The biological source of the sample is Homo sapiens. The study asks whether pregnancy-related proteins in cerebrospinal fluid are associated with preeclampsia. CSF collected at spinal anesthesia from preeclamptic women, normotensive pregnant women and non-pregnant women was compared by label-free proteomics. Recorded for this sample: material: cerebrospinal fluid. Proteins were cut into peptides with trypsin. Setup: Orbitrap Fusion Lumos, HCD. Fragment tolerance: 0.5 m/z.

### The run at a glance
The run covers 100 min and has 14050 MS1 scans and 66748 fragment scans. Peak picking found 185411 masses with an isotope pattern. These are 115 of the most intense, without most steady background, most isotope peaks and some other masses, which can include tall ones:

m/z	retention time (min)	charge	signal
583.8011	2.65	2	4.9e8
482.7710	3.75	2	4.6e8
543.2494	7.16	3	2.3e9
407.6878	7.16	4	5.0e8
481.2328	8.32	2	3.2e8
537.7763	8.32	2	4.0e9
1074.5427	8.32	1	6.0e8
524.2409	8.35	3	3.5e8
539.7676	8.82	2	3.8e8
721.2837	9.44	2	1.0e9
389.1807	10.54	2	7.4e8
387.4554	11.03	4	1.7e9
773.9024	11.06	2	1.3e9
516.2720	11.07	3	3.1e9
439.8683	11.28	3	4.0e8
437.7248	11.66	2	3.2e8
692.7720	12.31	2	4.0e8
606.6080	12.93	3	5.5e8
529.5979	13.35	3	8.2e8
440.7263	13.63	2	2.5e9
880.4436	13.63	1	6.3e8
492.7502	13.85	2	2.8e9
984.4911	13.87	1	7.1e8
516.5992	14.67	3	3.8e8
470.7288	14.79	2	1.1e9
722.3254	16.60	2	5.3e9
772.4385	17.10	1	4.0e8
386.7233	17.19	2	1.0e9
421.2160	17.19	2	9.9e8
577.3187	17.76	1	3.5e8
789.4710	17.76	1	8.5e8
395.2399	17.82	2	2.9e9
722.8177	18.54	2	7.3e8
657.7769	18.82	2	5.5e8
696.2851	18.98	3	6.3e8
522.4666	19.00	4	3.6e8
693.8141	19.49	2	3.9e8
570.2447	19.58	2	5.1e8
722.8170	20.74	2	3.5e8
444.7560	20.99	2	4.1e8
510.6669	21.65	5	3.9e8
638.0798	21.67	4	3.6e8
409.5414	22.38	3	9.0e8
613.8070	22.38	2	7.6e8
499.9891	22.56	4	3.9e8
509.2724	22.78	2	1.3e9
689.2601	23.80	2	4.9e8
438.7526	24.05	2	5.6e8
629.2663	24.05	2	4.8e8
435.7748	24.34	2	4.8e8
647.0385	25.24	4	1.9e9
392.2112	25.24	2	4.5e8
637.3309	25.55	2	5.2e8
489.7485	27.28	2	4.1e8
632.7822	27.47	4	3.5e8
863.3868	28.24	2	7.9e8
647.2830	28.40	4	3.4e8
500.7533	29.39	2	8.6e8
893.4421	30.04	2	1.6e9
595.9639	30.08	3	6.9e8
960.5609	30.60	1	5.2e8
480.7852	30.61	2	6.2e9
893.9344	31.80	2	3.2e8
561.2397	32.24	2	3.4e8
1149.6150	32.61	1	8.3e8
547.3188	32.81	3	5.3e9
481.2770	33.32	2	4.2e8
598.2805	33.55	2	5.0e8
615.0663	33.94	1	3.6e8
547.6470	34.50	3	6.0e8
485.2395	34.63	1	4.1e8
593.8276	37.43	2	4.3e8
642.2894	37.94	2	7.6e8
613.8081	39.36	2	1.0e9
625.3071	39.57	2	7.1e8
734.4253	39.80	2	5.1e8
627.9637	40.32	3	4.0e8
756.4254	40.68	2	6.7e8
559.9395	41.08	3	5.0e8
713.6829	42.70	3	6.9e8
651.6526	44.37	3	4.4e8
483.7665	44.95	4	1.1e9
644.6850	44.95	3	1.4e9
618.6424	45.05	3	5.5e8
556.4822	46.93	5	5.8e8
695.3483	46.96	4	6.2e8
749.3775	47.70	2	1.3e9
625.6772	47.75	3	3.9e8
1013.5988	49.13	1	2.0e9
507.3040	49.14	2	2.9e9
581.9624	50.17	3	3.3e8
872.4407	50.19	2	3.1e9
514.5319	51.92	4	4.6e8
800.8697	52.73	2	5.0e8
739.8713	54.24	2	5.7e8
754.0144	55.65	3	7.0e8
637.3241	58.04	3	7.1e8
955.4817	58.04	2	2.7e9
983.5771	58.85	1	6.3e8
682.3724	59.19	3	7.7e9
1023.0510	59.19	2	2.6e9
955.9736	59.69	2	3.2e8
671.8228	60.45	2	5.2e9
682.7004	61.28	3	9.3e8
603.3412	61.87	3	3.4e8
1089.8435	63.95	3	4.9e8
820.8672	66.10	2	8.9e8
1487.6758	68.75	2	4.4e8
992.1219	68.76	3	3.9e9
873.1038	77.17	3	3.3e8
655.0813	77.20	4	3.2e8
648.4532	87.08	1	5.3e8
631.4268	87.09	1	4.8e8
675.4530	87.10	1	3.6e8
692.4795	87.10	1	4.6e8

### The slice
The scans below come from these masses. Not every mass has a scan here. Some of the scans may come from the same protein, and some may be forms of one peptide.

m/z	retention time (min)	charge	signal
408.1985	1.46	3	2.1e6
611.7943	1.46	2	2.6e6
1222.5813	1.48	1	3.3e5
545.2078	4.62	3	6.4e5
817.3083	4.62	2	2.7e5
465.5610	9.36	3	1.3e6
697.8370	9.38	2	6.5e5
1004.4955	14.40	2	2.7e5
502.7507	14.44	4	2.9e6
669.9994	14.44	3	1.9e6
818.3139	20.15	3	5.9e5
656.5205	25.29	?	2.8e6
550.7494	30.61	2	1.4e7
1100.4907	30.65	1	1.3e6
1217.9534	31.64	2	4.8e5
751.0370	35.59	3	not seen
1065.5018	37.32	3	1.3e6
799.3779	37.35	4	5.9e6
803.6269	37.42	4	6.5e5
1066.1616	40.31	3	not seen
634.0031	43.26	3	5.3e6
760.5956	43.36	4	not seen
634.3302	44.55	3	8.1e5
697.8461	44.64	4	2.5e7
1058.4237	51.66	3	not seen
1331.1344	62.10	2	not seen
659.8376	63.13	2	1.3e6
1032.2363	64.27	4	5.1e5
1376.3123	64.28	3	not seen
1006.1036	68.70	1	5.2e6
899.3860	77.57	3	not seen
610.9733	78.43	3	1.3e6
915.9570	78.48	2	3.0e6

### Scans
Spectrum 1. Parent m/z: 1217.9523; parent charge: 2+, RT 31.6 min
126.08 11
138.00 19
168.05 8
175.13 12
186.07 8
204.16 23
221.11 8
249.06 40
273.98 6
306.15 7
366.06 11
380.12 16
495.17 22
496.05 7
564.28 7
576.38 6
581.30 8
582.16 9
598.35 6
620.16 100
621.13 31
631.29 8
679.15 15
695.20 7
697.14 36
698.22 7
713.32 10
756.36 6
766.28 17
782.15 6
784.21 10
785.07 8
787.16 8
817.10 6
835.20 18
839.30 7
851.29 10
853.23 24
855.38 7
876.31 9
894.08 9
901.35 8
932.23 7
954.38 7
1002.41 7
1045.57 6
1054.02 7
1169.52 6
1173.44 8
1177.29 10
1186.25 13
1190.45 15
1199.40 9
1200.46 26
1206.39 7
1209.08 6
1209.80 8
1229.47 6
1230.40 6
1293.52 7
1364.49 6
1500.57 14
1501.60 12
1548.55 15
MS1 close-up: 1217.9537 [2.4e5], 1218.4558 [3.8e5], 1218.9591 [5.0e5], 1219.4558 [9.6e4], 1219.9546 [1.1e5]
Candidates:
  [Gln->pyro-Glu]-QHMDSDSSPSSSSTYC[Carbamidomethyl]NQM[Oxidation]MR | good, 85%
  [Gln->pyro-Glu]-QHMDSDSSPSSSSTYC[Carbamidomethyl]NQMM[Oxidation]R | speculative, 15%
Protein: Ribonuclease pancreatic (RNASE1, P07998)
Interpreted peaks for the first candidate: 175.13 y1; 221.11 a2; 249.06 b2; 306.15 y2; 380.12 b3; 495.17 b4; 496.05 b4 isotope; 581.30 y4; 582.16 b5; 679.15 b6-H2O; 695.20 y5; 697.14 b6; 698.22 b6 isotope; 756.36 a7; 766.28 b7-H2O; 784.21 b7; 853.23 b8-H2O; 855.38 y6; 1206.39 y9; 1209.08 prec-H2O++; 1229.47 b12; 1293.52 y10

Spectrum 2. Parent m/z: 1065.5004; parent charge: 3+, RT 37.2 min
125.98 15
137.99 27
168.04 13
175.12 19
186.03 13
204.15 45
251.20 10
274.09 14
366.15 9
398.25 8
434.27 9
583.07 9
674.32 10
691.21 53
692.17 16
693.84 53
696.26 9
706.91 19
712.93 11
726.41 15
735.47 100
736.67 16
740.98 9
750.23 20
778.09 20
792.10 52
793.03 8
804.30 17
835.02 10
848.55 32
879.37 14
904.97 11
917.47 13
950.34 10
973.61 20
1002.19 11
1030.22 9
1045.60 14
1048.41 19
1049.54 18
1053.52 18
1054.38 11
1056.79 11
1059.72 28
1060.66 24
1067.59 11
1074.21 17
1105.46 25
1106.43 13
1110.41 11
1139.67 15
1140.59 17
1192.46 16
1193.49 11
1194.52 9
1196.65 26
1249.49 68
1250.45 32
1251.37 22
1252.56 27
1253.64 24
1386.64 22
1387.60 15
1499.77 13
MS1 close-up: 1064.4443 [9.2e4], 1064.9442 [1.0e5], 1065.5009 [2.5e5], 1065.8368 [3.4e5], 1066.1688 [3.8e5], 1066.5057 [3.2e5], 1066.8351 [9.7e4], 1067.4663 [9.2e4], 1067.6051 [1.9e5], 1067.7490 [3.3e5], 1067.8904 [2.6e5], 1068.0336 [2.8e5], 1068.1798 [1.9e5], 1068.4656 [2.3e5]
Candidates:
  RHQEAQEAC[Carbamidomethyl]SSQGLILHGSGMLLPC[Carbamidomethyl]GSDR | firm, 99%
Protein: Amyloid beta precursor like protein 1 (APLP1, P51693)
Interpreted peaks: 175.12 y1; 434.27 y4; 691.21 y6; 692.17 y6 isotope; 693.84 y13++; 706.91 b12++; 735.47 b13++; 750.23 b6 or y14++; 792.10 b14++; 804.30 y7; 848.55 b15++; 879.37 b7; 904.97 b16++; 917.47 y8; 950.34 b8; 973.61 b17++; 1002.19 b18++; 1045.60 b19++; 1048.41 y9; 1059.72 prec-H2O+++; 1074.21 b20++; 1105.46 y10; 1106.43 y10 isotope; 1110.41 b9; 1139.67 b21++; 1192.46 y11; 1193.49 y11 isotope; 1249.49 y12; 1250.45 y12 isotope; 1252.56 b23++; 1386.64 y13; 1387.60 y13 isotope; 1499.77 y14

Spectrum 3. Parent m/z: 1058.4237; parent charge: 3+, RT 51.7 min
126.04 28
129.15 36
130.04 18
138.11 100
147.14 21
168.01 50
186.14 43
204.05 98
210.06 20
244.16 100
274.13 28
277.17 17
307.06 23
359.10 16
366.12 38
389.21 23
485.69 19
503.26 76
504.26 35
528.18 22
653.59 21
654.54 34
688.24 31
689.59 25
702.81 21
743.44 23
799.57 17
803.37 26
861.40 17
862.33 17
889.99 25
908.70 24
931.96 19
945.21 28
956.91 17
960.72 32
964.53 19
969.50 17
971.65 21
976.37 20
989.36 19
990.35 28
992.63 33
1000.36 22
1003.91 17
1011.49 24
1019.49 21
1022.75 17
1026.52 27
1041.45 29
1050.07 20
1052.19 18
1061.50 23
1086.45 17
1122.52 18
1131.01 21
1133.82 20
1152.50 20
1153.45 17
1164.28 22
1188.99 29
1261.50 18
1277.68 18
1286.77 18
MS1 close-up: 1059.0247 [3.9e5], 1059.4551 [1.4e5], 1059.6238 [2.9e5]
Candidates:
  EATC[Carbamidomethyl]DHFMC[Carbamidomethyl]LQ[Deamidated]QGSEC[Carbamidomethyl]DIWDGQPVC[Carbamidomethyl]K picked at isotope +1 | tentative, 55%
  EATC[Carbamidomethyl]DHFMC[Carbamidomethyl]LQQ[Deamidated]GSEC[Carbamidomethyl]DIWDGQPVC[Carbamidomethyl]K picked at isotope +1 | speculative, 35%
Protein: WAP, Kazal, immunoglobulin, Kunitz and NTR domain-containing protein 2 (WFIKKN2, Q8TEU8)
Interpreted peaks for the first candidate: 129.15 y1-H2O; 147.14 y1; 204.05 y3++; 274.13 a3; 307.06 y2; 389.21 y3-NH3; 503.26 y4; 688.24 y6; 689.59 y11++; 803.37 y7; 861.40 b7; 969.50 b16-H2O++; 989.36 y8; 1052.19 prec-H2O+++; 1152.50 b9; 1153.45 b9 isotope

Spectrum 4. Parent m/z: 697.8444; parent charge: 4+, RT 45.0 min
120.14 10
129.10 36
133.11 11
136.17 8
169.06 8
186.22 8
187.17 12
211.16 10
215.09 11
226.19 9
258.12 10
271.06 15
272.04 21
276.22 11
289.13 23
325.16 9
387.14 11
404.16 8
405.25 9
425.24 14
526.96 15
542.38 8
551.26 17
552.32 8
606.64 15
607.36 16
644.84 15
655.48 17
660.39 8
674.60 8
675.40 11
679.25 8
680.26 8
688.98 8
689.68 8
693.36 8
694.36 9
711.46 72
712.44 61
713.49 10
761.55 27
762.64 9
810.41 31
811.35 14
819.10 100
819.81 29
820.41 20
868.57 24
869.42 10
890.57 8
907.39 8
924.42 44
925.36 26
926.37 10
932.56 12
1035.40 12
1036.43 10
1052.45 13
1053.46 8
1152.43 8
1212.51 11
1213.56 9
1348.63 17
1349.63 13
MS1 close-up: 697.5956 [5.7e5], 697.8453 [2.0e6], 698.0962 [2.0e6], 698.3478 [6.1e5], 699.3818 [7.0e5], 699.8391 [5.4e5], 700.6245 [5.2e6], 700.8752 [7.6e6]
Candidates:
  C[Carbamidomethyl]KPVNTFVHEPLVDVQNVC[Carbamidomethyl]FQEK picked at isotope +1 | fair, 80%
  something else | speculative, 20%
Protein: Ribonuclease pancreatic (RNASE1, P07998), if the peptide is right
Interpreted peaks: 120.14 immonium F; 129.10 y1-H2O; 133.11 a1; 258.12 y2-H2O; 276.22 y2; 289.13 b2; 387.14 y3-NH3; 404.16 y3; 526.96 y8++; 542.38 b9++; 551.26 y4; 552.32 y4 isotope; 655.48 b11++; 660.39 b17+++; 711.46 y5; 761.55 b13++; 810.41 y6; 811.35 y6 isotope; 819.10 b14++; 868.57 b15++; 907.39 y7-NH3; 924.42 y7; 925.36 y7 isotope; 932.56 b16++; 1052.45 y8; 1053.46 y8 isotope; 1152.43 y19++; 1212.51 b10; 1213.56 b10 isotope; 1348.63 y11-NH3; 1349.63 y11-NH3 isotope

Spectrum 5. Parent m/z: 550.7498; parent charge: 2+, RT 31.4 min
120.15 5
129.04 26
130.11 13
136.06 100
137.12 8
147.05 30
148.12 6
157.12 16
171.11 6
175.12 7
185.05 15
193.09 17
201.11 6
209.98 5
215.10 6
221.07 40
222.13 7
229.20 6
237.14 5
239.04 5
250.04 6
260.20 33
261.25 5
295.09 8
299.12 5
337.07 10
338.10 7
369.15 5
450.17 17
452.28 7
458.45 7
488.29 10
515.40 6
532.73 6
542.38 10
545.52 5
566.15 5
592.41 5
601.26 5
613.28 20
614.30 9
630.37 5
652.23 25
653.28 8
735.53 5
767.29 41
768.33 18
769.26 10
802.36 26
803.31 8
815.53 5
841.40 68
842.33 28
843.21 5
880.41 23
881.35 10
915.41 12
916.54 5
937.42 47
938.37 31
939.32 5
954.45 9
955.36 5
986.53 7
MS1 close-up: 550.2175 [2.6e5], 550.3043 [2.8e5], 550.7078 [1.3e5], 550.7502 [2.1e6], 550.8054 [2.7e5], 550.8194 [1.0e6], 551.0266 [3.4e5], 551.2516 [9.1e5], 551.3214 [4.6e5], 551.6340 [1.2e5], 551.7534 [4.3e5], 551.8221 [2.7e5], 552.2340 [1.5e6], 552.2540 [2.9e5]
Candidates:
  YGLDSDLSCK | firm, 99%
Protein: Pigment epithelium-derived factor (SERPINF1, P36955)
Interpreted peaks: 129.04 y1-H2O; 147.05 y1; 193.09 a2; 221.07 b2; 250.04 y2; 337.07 y3; 450.17 y4; 652.23 y6; 653.28 y6 isotope; 767.29 y7; 768.33 y7 isotope; 880.41 y8; 881.35 y8 isotope; 937.42 y9; 938.37 y9 isotope; 954.45 b9; 955.36 b9 isotope

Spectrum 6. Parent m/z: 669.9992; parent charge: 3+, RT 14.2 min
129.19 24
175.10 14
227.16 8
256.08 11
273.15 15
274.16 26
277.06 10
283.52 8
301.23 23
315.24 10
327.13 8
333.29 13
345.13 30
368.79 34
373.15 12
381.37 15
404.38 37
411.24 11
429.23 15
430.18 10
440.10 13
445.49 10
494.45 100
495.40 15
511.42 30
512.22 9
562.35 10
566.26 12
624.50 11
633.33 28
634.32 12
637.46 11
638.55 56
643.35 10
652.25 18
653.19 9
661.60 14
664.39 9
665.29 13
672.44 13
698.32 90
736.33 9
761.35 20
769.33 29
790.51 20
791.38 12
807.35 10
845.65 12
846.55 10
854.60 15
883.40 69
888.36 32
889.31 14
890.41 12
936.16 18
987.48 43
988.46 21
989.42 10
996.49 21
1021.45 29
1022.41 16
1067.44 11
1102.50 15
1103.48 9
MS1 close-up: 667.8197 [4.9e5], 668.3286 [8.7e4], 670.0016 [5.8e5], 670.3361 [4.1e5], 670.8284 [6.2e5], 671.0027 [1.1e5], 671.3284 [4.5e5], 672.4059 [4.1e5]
Candidates:
  HYQHVAAVDPEKAQQMR | firm, 99%
Protein: Amyloid beta precursor like protein 1 (APLP1, P51693)
Interpreted peaks: 175.10 y1; 273.15 a2; 301.23 b2; 333.29 b5++; 368.79 b6++; 381.37 y6++; 404.38 b7++; 429.23 b3; 494.45 y8++; 511.42 b9++; 562.35 y4; 566.26 b4; 624.50 b11++ or y16+++; 633.33 y5; 634.32 y5 isotope; 665.29 b5; 672.44 y12++; 736.33 b6; 761.35 y6; 790.51 y14++; 807.35 b7; 854.60 y15++; 890.41 y7; 936.16 y16++; 987.48 y8; 988.46 y8 isotope; 1021.45 b9; 1022.41 b9 isotope; 1102.50 y9; 1103.48 y9 isotope

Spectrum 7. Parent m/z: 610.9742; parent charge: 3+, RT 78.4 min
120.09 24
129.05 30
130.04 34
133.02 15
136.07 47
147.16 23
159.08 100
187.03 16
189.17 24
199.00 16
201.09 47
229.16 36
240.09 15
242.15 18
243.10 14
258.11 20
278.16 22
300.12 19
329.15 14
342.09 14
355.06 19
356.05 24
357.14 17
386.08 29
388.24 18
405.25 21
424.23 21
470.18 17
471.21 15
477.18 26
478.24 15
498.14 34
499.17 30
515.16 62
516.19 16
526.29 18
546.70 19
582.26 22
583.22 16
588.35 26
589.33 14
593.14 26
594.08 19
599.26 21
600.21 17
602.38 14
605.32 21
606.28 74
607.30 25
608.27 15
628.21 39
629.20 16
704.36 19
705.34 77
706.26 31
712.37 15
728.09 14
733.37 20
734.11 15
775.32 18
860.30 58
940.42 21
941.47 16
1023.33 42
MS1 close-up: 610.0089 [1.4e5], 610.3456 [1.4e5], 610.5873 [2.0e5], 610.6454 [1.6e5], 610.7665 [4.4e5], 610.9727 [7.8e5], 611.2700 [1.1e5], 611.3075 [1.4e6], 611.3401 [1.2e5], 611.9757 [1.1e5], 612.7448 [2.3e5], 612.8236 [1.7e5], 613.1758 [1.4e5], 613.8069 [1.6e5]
Candidates:
  LDLQEINNWVQAQ[Deamidated]MK | tentative, 50%
  LDLQEINNWVQ[Deamidated]AQMK | tentative, 40%
Protein: Pigment epithelium-derived factor (SERPINF1, P36955)
Interpreted peaks for the first candidate: 129.05 y1-H2O; 130.04 y1-NH3; 147.16 y1; 159.08 immonium W; 201.09 a2; 229.16 b2; 278.16 y2; 470.18 b4; 478.24 y4; 582.26 b5-NH3; 599.26 b5; 605.32 prec-H2O+++; 606.28 y5; 607.30 y5 isotope; 705.34 y6; 706.26 y6 isotope; 712.37 b6; 940.42 b8

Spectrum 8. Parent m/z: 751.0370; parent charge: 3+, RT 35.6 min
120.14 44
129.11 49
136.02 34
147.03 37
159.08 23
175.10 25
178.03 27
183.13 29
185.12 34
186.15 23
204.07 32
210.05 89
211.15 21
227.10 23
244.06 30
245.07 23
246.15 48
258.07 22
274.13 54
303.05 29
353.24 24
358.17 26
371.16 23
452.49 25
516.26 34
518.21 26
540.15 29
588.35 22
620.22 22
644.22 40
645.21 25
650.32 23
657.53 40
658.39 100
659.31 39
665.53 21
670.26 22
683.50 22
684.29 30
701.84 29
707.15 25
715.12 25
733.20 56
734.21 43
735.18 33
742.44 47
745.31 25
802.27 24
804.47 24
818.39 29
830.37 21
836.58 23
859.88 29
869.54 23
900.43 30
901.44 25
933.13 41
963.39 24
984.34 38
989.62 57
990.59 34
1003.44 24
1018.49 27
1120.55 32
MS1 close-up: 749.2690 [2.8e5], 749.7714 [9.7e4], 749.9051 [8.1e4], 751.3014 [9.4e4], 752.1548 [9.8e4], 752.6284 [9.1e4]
Candidates:
  C[Carbamidomethyl]LLEQLKPC[Carbamidomethyl]HGLSAPEN[Deamidated]GAR | good, 95%
Protein: Seizure protein 6 homolog (SEZ6, Q53EL9)
Interpreted peaks: 175.10 y1; 246.15 y2; 274.13 b2; 303.05 y3; 358.17 y7++; 516.26 b4; 644.22 y6 or b5; 650.32 b17+++; 684.29 y13++; 745.31 prec-H2O+++; 802.27 y8; 804.47 y15++ or b14++; 933.13 y17++; 989.62 y18++; 1003.44 b18++

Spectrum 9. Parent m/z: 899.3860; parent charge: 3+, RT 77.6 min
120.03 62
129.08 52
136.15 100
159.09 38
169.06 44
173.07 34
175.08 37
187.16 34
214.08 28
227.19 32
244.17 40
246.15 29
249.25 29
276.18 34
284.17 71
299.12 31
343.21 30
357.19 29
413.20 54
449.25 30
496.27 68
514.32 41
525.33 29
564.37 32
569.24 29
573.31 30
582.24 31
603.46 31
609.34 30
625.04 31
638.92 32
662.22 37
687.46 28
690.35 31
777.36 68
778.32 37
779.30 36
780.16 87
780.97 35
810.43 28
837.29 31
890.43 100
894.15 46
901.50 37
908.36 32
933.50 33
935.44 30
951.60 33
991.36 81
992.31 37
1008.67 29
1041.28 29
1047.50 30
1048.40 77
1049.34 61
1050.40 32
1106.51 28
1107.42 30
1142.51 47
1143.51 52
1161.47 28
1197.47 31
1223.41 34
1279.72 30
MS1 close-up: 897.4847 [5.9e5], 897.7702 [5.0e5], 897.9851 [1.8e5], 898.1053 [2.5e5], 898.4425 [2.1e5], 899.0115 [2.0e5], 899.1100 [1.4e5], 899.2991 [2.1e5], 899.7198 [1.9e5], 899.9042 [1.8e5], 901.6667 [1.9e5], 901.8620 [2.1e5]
Candidates:
  YSDMQWAIDNFYLGPGC[Carbamidomethyl]LDNC[Carbamidomethyl]R picked at isotope +1 | good, 90%
Protein: Reelin (RELN, P78509)
Interpreted peaks: 120.03 immonium F; 136.15 immonium Y; 159.09 immonium W; 175.08 y1; 249.25 b4++; 449.25 y3; 564.37 y4; 625.04 b5; 837.29 y6; 894.15 y7; 901.50 b15++; 991.36 y8; 992.31 y8 isotope; 1048.40 y9; 1049.34 y9 isotope; 1161.47 y10; 1223.41 y20++

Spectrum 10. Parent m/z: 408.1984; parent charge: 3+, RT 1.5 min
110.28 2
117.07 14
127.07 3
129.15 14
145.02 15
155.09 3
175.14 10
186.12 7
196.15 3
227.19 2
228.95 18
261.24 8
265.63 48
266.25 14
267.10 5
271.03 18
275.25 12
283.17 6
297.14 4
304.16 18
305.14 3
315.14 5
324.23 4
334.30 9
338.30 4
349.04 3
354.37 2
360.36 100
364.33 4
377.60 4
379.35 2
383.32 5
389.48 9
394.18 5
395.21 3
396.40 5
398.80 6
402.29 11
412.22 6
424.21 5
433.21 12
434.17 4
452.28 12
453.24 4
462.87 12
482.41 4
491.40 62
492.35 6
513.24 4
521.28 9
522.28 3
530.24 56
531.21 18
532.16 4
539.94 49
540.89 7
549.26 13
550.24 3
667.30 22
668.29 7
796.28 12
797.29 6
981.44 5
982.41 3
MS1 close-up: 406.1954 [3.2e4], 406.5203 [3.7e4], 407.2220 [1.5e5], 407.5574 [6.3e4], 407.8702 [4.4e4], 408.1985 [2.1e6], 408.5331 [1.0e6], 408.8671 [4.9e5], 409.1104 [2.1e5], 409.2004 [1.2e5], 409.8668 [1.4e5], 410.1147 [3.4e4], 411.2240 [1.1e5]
Candidates:
  GSPGKEHPEER | firm, 99%
Protein: Seizure 6-like protein (SEZ6L, Q9BYH1)
Interpreted peaks: 117.07 a2; 127.07 b2-H2O; 145.02 b2; 175.14 y1; 265.63 y4++; 271.03 a4; 304.16 y2; 334.30 y5++; 360.36 y9+++; 398.80 y6++; 402.29 prec-H2O+++; 433.21 y3; 434.17 y3 isotope; 462.87 y7++; 491.40 y8++; 513.24 y4-NH3; 530.24 y4; 531.21 y4 isotope; 539.94 y9++; 667.30 y5; 668.29 y5 isotope; 796.28 y6; 797.29 y6 isotope; 981.44 y8; 982.41 y8 isotope

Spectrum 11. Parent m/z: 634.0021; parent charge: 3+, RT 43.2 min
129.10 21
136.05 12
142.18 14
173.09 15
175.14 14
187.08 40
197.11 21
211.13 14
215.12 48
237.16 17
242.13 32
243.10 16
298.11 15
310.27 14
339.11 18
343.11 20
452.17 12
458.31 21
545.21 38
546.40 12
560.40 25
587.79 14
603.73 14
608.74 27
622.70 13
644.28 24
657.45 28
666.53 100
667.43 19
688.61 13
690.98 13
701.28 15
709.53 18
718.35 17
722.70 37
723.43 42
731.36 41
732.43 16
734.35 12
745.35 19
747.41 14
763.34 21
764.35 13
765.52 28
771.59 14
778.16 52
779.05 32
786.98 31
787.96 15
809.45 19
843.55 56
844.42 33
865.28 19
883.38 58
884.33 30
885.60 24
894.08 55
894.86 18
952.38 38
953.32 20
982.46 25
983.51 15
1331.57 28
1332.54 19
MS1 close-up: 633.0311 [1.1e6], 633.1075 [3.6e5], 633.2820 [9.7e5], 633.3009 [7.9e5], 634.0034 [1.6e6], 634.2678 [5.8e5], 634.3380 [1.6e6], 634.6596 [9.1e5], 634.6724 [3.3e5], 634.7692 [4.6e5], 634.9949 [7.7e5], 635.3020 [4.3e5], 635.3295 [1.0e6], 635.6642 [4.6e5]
Candidates:
  ITIQLPDHVSSSATQFR | firm, 99%
Protein: Reelin (RELN, P78509)
Interpreted peaks: 175.14 y1; 187.08 a2; 197.11 b2-H2O; 215.12 b2; 310.27 b3-H2O; 560.40 y10++; 587.79 b11-NH3++ or b11-H2O++; 608.74 y11-H2O++; 657.45 y12-H2O++; 666.53 y12++ or b6; 722.70 y13++; 763.34 b7-H2O; 786.98 y14++; 843.55 y15++; 883.38 y8; 884.33 y8 isotope; 894.08 y16++; 982.46 y9; 983.51 y9 isotope; 1331.57 y12; 1332.54 y12 isotope

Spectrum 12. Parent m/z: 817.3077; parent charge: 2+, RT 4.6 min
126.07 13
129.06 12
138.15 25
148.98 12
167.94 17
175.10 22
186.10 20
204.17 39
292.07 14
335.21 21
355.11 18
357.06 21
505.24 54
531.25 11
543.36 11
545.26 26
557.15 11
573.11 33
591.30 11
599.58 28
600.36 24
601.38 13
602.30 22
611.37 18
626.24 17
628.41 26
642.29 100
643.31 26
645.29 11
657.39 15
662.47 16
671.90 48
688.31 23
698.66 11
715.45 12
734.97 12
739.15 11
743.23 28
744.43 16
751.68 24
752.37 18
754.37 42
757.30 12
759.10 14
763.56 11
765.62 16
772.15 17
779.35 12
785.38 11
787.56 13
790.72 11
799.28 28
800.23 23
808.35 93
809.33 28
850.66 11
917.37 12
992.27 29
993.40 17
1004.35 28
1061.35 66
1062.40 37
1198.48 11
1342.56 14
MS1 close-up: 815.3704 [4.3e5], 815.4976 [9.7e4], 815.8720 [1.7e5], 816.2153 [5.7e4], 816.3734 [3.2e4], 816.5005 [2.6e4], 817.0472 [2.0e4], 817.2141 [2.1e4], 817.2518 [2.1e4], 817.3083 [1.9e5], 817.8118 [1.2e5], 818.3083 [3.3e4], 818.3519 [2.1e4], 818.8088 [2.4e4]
Candidates:
  MC[Carbamidomethyl]SGHGSC[Carbamidomethyl]DHGIC[Carbamidomethyl]R | firm, 99%
Protein: Reelin (RELN, P78509)
Interpreted peaks: 175.10 y1; 292.07 b2; 335.21 y2; 505.24 y4; 531.25 y9++; 545.26 a5; 573.11 b5; 628.41 y11++; 642.29 y5; 643.31 y5 isotope; 671.90 y12++; 751.68 y13++; 757.30 y6; 808.35 prec-H2O++; 917.37 y7; 992.27 b9; 993.40 b9 isotope; 1004.35 y8; 1061.35 y9; 1062.40 y9 isotope; 1198.48 y10; 1342.56 y12

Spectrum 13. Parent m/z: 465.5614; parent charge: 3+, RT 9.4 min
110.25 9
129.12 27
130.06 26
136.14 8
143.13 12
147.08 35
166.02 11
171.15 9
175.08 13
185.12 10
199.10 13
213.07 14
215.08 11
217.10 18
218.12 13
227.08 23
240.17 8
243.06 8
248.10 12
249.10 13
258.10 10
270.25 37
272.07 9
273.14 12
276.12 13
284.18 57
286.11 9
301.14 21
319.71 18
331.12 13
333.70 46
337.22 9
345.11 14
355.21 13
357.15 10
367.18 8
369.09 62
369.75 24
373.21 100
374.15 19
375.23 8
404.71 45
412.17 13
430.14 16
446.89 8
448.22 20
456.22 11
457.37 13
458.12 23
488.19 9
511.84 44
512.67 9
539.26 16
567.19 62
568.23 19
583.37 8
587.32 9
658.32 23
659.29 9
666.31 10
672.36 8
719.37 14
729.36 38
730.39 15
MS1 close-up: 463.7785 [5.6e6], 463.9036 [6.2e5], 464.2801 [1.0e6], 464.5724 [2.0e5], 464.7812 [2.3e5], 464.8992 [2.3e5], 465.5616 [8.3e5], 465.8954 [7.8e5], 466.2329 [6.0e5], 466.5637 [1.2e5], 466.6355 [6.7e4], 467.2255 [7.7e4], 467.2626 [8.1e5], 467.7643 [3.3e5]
Against scan 6, the neutral mass is about 613.31 Da lighter. Recurring here: scan 6's b2, b5++, b6++, b7++ and b9++.
Candidates:
  HYQ[Deamidated]HVAAVDPEK | firm, 99%
Protein: Amyloid beta precursor like protein 1 (APLP1, P51693)
Interpreted peaks: 129.12 y1-H2O; 136.14 immonium Y; 147.08 y1; 258.10 y2-H2O; 270.25 b7+++; 273.14 a2; 276.12 y2; 284.18 b4++; 301.14 b2; 333.70 b5++; 355.21 y3-H2O; 369.09 b6++; 373.21 y3; 374.15 y3 isotope; 404.71 b7++; 412.17 b3-H2O; 430.14 b3; 488.19 y4; 511.84 b9++; 567.19 b4; 568.23 b4 isotope; 587.32 y5; 658.32 y6; 659.29 y6 isotope; 666.31 b5; 729.36 y7; 730.39 y7 isotope

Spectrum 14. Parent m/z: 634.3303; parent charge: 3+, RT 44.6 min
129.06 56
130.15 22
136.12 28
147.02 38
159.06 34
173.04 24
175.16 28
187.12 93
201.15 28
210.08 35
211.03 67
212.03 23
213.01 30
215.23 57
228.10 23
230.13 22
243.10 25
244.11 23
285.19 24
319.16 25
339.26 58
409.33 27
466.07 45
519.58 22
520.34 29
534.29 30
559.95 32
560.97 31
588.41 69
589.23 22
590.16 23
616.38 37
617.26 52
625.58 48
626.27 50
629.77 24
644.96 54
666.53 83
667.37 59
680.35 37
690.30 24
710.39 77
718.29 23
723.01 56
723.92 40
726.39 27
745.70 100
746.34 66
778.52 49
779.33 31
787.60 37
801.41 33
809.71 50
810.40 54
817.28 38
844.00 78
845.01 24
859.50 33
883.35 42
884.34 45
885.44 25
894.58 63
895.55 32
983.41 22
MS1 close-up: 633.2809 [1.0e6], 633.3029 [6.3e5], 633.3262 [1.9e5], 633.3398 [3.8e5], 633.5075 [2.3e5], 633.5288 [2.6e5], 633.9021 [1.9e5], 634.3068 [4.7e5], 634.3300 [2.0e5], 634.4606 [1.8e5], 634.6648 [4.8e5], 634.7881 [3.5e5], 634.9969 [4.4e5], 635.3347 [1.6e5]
Compared with scan 11, this peptide measures about 0.98 Da heavier. Shared peaks include scan 11's b2, y1 and y15++.
Candidates:
  ITIQLPDHVSSSATQ[Deamidated]FR | fair, 65%
  ITIQ[Deamidated]LPDHVSSSATQFR | speculative, 15%
  something else | speculative, 20%
Protein: Reelin (RELN, P78509)
Interpreted peaks for the first candidate: 175.16 y1; 187.12 a2; 215.23 b2; 666.53 b6; 710.39 y6; 787.60 y14++; 844.00 y15++; 884.34 y8; 885.44 y8 isotope; 894.58 y16++; 983.41 y9

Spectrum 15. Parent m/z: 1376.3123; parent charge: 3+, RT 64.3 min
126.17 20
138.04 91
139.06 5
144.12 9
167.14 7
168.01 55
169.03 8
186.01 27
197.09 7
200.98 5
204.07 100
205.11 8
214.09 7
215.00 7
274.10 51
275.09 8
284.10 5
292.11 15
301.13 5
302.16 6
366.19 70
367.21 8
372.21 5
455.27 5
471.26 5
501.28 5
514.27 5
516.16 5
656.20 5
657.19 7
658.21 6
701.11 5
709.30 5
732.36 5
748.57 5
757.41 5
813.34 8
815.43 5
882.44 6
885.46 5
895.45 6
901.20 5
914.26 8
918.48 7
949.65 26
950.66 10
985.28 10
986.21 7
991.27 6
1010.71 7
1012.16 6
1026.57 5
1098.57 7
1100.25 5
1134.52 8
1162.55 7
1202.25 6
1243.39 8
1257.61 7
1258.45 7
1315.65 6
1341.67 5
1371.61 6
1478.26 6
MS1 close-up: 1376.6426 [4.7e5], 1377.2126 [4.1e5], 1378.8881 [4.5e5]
Candidates: unassigned

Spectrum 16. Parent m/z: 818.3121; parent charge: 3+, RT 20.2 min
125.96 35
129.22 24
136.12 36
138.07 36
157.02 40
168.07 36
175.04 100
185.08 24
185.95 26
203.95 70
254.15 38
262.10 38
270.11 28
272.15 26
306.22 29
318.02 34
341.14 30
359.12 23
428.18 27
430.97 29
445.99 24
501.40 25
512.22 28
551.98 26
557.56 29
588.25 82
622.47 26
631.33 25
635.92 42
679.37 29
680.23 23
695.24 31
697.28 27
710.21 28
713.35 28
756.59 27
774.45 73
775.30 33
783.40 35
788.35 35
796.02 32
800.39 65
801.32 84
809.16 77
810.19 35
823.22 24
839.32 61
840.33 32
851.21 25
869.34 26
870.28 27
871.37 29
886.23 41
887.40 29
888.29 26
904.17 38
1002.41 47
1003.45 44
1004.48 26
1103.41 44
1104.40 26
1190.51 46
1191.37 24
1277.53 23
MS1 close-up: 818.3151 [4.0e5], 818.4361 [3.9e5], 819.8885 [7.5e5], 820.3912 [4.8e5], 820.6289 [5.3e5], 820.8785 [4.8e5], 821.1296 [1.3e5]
Candidates:
  QHM[Oxidation]DSDSSPSSSSTYC[Carbamidomethyl]NQMMR picked at isotope +1 | good, 85%
  something else | speculative, 15%
Protein: Ribonuclease pancreatic (RNASE1, P07998)
Interpreted peaks: 136.12 immonium Y; 157.02 y1-H2O; 175.04 y1; 306.22 y2; 501.40 b9++; 588.25 b11++; 679.37 y5; 839.32 y6; 840.33 y6 isotope; 886.23 b8-H2O; 904.17 b8; 1002.41 y7; 1103.41 y8; 1104.40 y8 isotope; 1190.51 y9; 1191.37 y9 isotope; 1277.53 y10

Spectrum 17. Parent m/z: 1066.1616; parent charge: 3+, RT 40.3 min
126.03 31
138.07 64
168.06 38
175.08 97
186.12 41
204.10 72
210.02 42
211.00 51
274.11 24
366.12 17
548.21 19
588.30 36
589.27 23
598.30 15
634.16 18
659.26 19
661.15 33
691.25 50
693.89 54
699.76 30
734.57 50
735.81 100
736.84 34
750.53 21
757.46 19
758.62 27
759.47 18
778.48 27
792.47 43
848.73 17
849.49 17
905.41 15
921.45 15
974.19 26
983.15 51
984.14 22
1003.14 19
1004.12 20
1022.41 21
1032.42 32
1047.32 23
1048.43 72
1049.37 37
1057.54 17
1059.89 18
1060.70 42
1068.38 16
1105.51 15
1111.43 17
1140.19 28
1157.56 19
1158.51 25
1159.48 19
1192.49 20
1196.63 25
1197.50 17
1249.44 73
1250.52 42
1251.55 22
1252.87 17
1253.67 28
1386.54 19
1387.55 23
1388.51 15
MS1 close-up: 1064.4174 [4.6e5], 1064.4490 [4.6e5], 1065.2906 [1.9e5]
Candidates:
  RHQEAQ[Deamidated]EAC[Carbamidomethyl]SSQGLILHGSGMLLPC[Carbamidomethyl]GSDR picked at isotope +1 | tentative, 60%
  RHQEAQEAC[Carbamidomethyl]SSQ[Deamidated]GLILHGSGMLLPC[Carbamidomethyl]GSDR picked at isotope +1 | speculative, 25%
Protein: Amyloid beta precursor like protein 1 (APLP1, P51693)
Interpreted peaks for the first candidate: 175.08 y1; 691.25 y6; 693.89 y13++; 735.81 b13++; 750.53 y14++; 792.47 b14++; 848.73 b15++; 905.41 b16++; 921.45 b25+++; 974.19 b17++; 1048.43 y9; 1049.37 y9 isotope; 1059.89 prec-H2O+++; 1105.51 y10; 1111.43 b9; 1140.19 b21++; 1158.51 y22++; 1192.49 y11; 1196.63 b22++; 1249.44 y12; 1250.52 y12 isotope; 1252.87 b23++; 1386.54 y13; 1387.55 y26++

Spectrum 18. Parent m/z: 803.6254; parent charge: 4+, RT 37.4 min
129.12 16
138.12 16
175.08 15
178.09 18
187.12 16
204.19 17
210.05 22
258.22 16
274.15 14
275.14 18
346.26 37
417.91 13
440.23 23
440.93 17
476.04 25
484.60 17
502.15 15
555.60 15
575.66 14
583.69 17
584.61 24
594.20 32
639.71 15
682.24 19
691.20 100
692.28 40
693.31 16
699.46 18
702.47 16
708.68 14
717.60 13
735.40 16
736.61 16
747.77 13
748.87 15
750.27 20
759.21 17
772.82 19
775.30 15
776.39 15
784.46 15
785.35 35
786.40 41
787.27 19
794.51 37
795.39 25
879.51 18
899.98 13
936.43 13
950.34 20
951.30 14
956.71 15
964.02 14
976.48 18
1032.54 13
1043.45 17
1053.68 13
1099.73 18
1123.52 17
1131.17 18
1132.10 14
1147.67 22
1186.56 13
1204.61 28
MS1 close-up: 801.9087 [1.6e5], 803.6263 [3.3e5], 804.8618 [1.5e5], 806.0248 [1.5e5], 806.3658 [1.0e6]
Candidates:
  RHQEAQEAC[Carbamidomethyl]SSQGLILHGSGM[Oxidation]LLPC[Carbamidomethyl]GSDR picked at isotope +1 | good, 90%
Protein: Amyloid beta precursor like protein 1 (APLP1, P51693)
Interpreted peaks: 129.12 a1; 175.08 y1; 346.26 y6++; 440.23 b7++; 555.60 b9++; 594.20 y5; 691.20 y6; 692.28 y6 isotope; 735.40 b13++; 750.27 b6; 899.98 y17++; 950.34 b8; 951.30 b8 isotope; 964.02 y18++; 1131.17 y21++; 1147.67 b21++

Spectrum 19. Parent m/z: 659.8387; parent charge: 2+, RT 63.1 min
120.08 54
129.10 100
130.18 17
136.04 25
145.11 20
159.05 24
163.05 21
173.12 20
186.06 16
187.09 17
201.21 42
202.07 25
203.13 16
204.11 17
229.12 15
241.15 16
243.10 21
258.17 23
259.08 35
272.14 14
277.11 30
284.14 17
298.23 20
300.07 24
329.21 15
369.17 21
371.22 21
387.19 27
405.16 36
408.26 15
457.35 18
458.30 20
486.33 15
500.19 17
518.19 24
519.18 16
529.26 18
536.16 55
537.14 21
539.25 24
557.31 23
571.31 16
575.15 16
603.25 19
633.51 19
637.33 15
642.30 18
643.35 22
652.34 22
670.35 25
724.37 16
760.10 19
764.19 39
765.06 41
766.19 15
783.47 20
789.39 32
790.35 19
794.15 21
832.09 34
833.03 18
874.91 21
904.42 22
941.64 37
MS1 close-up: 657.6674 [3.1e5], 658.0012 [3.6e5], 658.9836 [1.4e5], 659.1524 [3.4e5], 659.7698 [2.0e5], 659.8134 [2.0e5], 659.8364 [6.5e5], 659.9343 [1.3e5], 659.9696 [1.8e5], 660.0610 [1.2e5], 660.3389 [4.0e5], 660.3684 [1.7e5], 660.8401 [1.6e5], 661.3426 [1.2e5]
Candidates:
  EAVSGLLIMGAGGGS | firm, 99%
Protein: Amyloid beta precursor like protein 1 (APLP1, P51693)
Interpreted peaks: 163.05 y2; 173.12 a2; 201.21 b2; 259.08 y4-H2O; 272.14 a3; 277.11 y4; 300.07 b3; 369.17 b4-H2O; 387.19 b4; 405.16 y6; 518.19 y7-H2O; 529.26 a6; 536.16 y7; 537.14 y7 isotope; 539.25 b6-H2O; 557.31 b6; 652.34 b7-H2O; 670.35 b7; 783.47 b8

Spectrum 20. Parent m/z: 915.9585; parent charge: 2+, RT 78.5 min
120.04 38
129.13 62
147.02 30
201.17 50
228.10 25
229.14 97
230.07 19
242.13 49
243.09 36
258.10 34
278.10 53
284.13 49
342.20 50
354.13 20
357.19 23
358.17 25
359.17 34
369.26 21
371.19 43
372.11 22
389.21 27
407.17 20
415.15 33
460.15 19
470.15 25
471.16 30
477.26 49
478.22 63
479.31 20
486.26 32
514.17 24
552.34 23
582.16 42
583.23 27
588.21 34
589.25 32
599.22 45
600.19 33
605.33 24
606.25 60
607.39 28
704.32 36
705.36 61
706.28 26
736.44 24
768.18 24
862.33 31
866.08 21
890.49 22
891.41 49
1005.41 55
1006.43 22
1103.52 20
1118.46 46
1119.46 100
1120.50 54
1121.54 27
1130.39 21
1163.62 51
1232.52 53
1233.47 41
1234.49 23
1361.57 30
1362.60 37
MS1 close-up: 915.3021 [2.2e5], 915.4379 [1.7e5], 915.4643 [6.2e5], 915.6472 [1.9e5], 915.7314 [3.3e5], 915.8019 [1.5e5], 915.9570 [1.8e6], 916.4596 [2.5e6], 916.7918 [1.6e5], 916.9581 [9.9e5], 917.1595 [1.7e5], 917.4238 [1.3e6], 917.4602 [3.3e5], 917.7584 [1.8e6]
Candidates:
  LDLQEINNWVQAQ[Deamidated]MK | good, 95%
Protein: Pigment epithelium-derived factor (SERPINF1, P36955)
Interpreted peaks: 129.13 y1-H2O; 147.02 y1; 201.17 a2; 229.14 b2; 278.10 y2; 342.20 b3; 389.21 y3-H2O; 407.17 y3; 460.15 y4-H2O; 470.15 b4; 478.22 y4; 479.31 y4 isotope; 588.21 y5-H2O; 599.22 b5; 606.25 y5; 607.39 y5 isotope; 705.36 y6; 706.28 y6 isotope; 736.44 y12-H2O++; 891.41 y7; 1005.41 y8; 1006.43 y8 isotope; 1119.46 y9; 1120.50 y9 isotope; 1232.52 y10; 1233.47 y10 isotope; 1361.57 y11

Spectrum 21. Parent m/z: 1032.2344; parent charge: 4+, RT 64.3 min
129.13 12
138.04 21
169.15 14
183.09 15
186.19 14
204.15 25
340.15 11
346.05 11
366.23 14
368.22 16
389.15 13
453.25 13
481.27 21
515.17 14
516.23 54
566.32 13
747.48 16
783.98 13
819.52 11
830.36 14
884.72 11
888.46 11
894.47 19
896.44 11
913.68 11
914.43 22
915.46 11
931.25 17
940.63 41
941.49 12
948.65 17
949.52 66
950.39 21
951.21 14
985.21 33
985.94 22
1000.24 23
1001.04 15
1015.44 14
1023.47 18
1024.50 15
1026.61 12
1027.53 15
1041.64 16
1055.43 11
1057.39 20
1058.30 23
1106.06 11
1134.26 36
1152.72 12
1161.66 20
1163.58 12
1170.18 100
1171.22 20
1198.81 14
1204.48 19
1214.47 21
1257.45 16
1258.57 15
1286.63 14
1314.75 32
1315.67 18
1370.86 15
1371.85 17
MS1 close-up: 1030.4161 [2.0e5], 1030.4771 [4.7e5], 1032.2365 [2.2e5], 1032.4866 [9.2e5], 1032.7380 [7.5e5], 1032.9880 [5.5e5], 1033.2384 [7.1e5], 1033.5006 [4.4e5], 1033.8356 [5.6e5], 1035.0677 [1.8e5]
Candidates:
  VTEANWETIQGGVIGSGC[Carbamidomethyl]GQLAPYAHGDSLYFNGC[Carbamidomethyl]QIR | good, 90%
Protein: Reelin (RELN, P78509)
Interpreted peaks: 183.09 b2-H2O; 515.17 b5; 747.48 y6; 783.98 y13++; 819.52 y14++; 830.36 b7; 894.47 y7; 914.43 y25+++ or b8-NH3; 931.25 b8; 949.52 y16++; 985.21 y17++ or y28+++; 1041.64 y18++; 1057.39 y8; 1134.26 y20++; 1163.58 b23++; 1170.18 y9; 1171.22 y9 isotope; 1214.47 y21++; 1257.45 y10; 1258.57 y10 isotope; 1314.75 y24++

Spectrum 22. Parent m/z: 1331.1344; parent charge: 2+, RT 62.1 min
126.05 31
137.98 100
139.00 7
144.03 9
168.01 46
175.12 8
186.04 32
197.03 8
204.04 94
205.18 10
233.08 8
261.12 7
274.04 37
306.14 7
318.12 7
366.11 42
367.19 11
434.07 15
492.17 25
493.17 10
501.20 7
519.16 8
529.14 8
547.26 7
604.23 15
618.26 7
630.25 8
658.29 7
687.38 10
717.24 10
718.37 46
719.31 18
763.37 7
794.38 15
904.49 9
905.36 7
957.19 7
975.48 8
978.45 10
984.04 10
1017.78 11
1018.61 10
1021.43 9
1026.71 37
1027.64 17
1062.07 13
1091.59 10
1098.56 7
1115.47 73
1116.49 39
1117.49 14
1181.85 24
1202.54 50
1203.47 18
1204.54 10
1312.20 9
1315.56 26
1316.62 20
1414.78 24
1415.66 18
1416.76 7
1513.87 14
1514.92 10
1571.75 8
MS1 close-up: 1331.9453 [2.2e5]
Candidates:
  AVC[Carbamidomethyl]SGEITDSAGVVLSPNWPEPYGR | firm, 98%
Protein: Seizure protein 6 homolog (SEZ6, Q53EL9)
Interpreted peaks: 175.12 y1; 492.17 y4; 493.17 y4 isotope; 604.23 b6; 717.24 b7; 718.37 y6; 719.31 y6 isotope; 904.49 y7; 1091.59 b11; 1098.56 y9-NH3; 1115.47 y9; 1116.49 y9 isotope; 1202.54 y10; 1203.47 y10 isotope; 1315.56 y11; 1316.62 y11 isotope; 1414.78 y12; 1415.66 y12 isotope; 1513.87 y13; 1514.92 y13 isotope

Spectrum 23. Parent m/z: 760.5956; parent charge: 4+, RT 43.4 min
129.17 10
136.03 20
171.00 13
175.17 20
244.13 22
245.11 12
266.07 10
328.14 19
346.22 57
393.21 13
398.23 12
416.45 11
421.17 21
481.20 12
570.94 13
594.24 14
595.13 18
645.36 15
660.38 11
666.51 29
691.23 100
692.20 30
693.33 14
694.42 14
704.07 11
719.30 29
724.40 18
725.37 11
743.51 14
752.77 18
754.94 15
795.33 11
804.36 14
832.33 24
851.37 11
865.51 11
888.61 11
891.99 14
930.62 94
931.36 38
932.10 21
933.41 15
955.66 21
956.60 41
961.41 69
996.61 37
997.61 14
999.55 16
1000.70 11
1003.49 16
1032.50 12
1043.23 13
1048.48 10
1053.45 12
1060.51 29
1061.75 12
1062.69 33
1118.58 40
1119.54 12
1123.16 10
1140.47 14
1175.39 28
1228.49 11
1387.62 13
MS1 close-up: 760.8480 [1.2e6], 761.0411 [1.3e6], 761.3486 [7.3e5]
Against scan 2, this peptide measures about 155.13 Da lighter. The peaks in common include that scan's y1, y6, y7 and y9. Moved by the same mass, divided by the ion's charge: scan 2's b7 to 724.40 (b6 here), b8 to 795.33 (b7 here), b20++ to 996.61 (b19++ here), b23++ to 1175.39 (b22++ here).
Candidates:
  HQEAQ[Deamidated]EAC[Carbamidomethyl]SSQGLILHGSGMLLPC[Carbamidomethyl]GSDR | good, 85%
  HQ[Deamidated]EAQEAC[Carbamidomethyl]SSQGLILHGSGMLLPC[Carbamidomethyl]GSDR | speculative, 5%
Protein: Amyloid beta precursor like protein 1 (APLP1, P51693)
Interpreted peaks for the first candidate: 175.17 y1; 266.07 b2; 346.22 y6++; 398.23 b7++; 594.24 y5; 595.13 b5 or y17+++; 691.23 y6; 692.20 y6 isotope; 724.40 b6; 725.37 b6 isotope; 795.33 b7; 804.36 y7; 888.61 b25+++; 891.99 y17++; 996.61 b19++; 999.55 y19++; 1043.23 y20++; 1048.48 y9; 1118.58 b21++; 1123.16 y21++; 1175.39 b22++; 1387.62 y26++

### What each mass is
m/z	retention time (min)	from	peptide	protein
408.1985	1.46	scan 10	GSPGKEHPEER	SEZ6L
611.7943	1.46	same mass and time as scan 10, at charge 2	GSPGKEHPEER	SEZ6L
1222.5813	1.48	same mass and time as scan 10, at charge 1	GSPGKEHPEER	SEZ6L
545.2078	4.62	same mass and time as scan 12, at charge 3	MC[Carbamidomethyl]SGHGSC[Carbamidomethyl]DHGIC[Carbamidomethyl]R	RELN
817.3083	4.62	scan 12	MC[Carbamidomethyl]SGHGSC[Carbamidomethyl]DHGIC[Carbamidomethyl]R	RELN
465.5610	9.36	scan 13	HYQ[Deamidated]HVAAVDPEK	APLP1
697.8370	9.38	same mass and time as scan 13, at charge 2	HYQ[Deamidated]HVAAVDPEK	APLP1
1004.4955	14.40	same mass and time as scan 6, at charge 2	HYQHVAAVDPEKAQQMR	APLP1
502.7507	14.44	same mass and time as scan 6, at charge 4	HYQHVAAVDPEKAQQMR	APLP1
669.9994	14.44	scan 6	HYQHVAAVDPEKAQQMR	APLP1
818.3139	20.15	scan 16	QHM[Oxidation]DSDSSPSSSSTYC[Carbamidomethyl]NQMMR picked at isotope +1	RNASE1
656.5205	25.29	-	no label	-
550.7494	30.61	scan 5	YGLDSDLSCK	SERPINF1
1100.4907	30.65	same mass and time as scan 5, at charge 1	YGLDSDLSCK	SERPINF1
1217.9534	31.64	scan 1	[Gln->pyro-Glu]-QHMDSDSSPSSSSTYC[Carbamidomethyl]NQM[Oxidation]MR (site uncertain)	RNASE1
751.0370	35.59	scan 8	C[Carbamidomethyl]LLEQLKPC[Carbamidomethyl]HGLSAPEN[Deamidated]GAR	SEZ6
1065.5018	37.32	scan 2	RHQEAQEAC[Carbamidomethyl]SSQGLILHGSGMLLPC[Carbamidomethyl]GSDR	APLP1
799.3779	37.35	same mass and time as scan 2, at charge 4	RHQEAQEAC[Carbamidomethyl]SSQGLILHGSGMLLPC[Carbamidomethyl]GSDR	APLP1
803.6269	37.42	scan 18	RHQEAQEAC[Carbamidomethyl]SSQGLILHGSGM[Oxidation]LLPC[Carbamidomethyl]GSDR picked at isotope +1	APLP1
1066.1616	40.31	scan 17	RHQEAQ[Deamidated]EAC[Carbamidomethyl]SSQGLILHGSGMLLPC[Carbamidomethyl]GSDR picked at isotope +1 (uncertain)	APLP1
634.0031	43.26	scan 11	ITIQLPDHVSSSATQFR	RELN
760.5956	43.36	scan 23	HQEAQ[Deamidated]EAC[Carbamidomethyl]SSQGLILHGSGMLLPC[Carbamidomethyl]GSDR (site uncertain)	APLP1
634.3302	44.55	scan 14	ITIQLPDHVSSSATQ[Deamidated]FR (site uncertain)	RELN
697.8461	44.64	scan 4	C[Carbamidomethyl]KPVNTFVHEPLVDVQNVC[Carbamidomethyl]FQEK picked at isotope +1 (uncertain)	RNASE1, if the peptide is right
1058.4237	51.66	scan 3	EATC[Carbamidomethyl]DHFMC[Carbamidomethyl]LQ[Deamidated]QGSEC[Carbamidomethyl]DIWDGQPVC[Carbamidomethyl]K picked at isotope +1 (uncertain)	WFIKKN2
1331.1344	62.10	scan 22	AVC[Carbamidomethyl]SGEITDSAGVVLSPNWPEPYGR	SEZ6
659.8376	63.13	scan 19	EAVSGLLIMGAGGGS	APLP1
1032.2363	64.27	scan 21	VTEANWETIQGGVIGSGC[Carbamidomethyl]GQLAPYAHGDSLYFNGC[Carbamidomethyl]QIR	RELN
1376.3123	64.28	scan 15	no label	-
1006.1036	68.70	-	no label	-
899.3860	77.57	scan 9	YSDMQWAIDNFYLGPGC[Carbamidomethyl]LDNC[Carbamidomethyl]R picked at isotope +1	RELN
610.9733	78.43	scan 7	LDLQEINNWVQAQ[Deamidated]MK (site uncertain)	SERPINF1
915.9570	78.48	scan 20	LDLQEINNWVQAQ[Deamidated]MK	SERPINF1

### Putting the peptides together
- Scans 2, 6, 13, 17, 18, 19 and 23: 5 peptides of Amyloid beta precursor like protein 1 (APLP1, P51693). These scans cover residues 173-201, 430-446 and 580-594 of its 650 residues.
- Scans 5, 7 and 20: 2 peptides of Pigment epithelium-derived factor (SERPINF1, P36955). These scans cover residues 175-189 and 253-262 of its 418 residues.
- Scans 8 and 22: 2 peptides of Seizure protein 6 homolog (SEZ6, Q53EL9). These scans cover residues 591-615 and 830-849 of its 994 residues.
- Scans 9, 11, 12, 14 and 21: 4 peptides of Reelin (RELN, P78509). These scans cover residues 1036-1049, 2840-2861, 3191-3207 and 3278-3315 of its 3460 residues.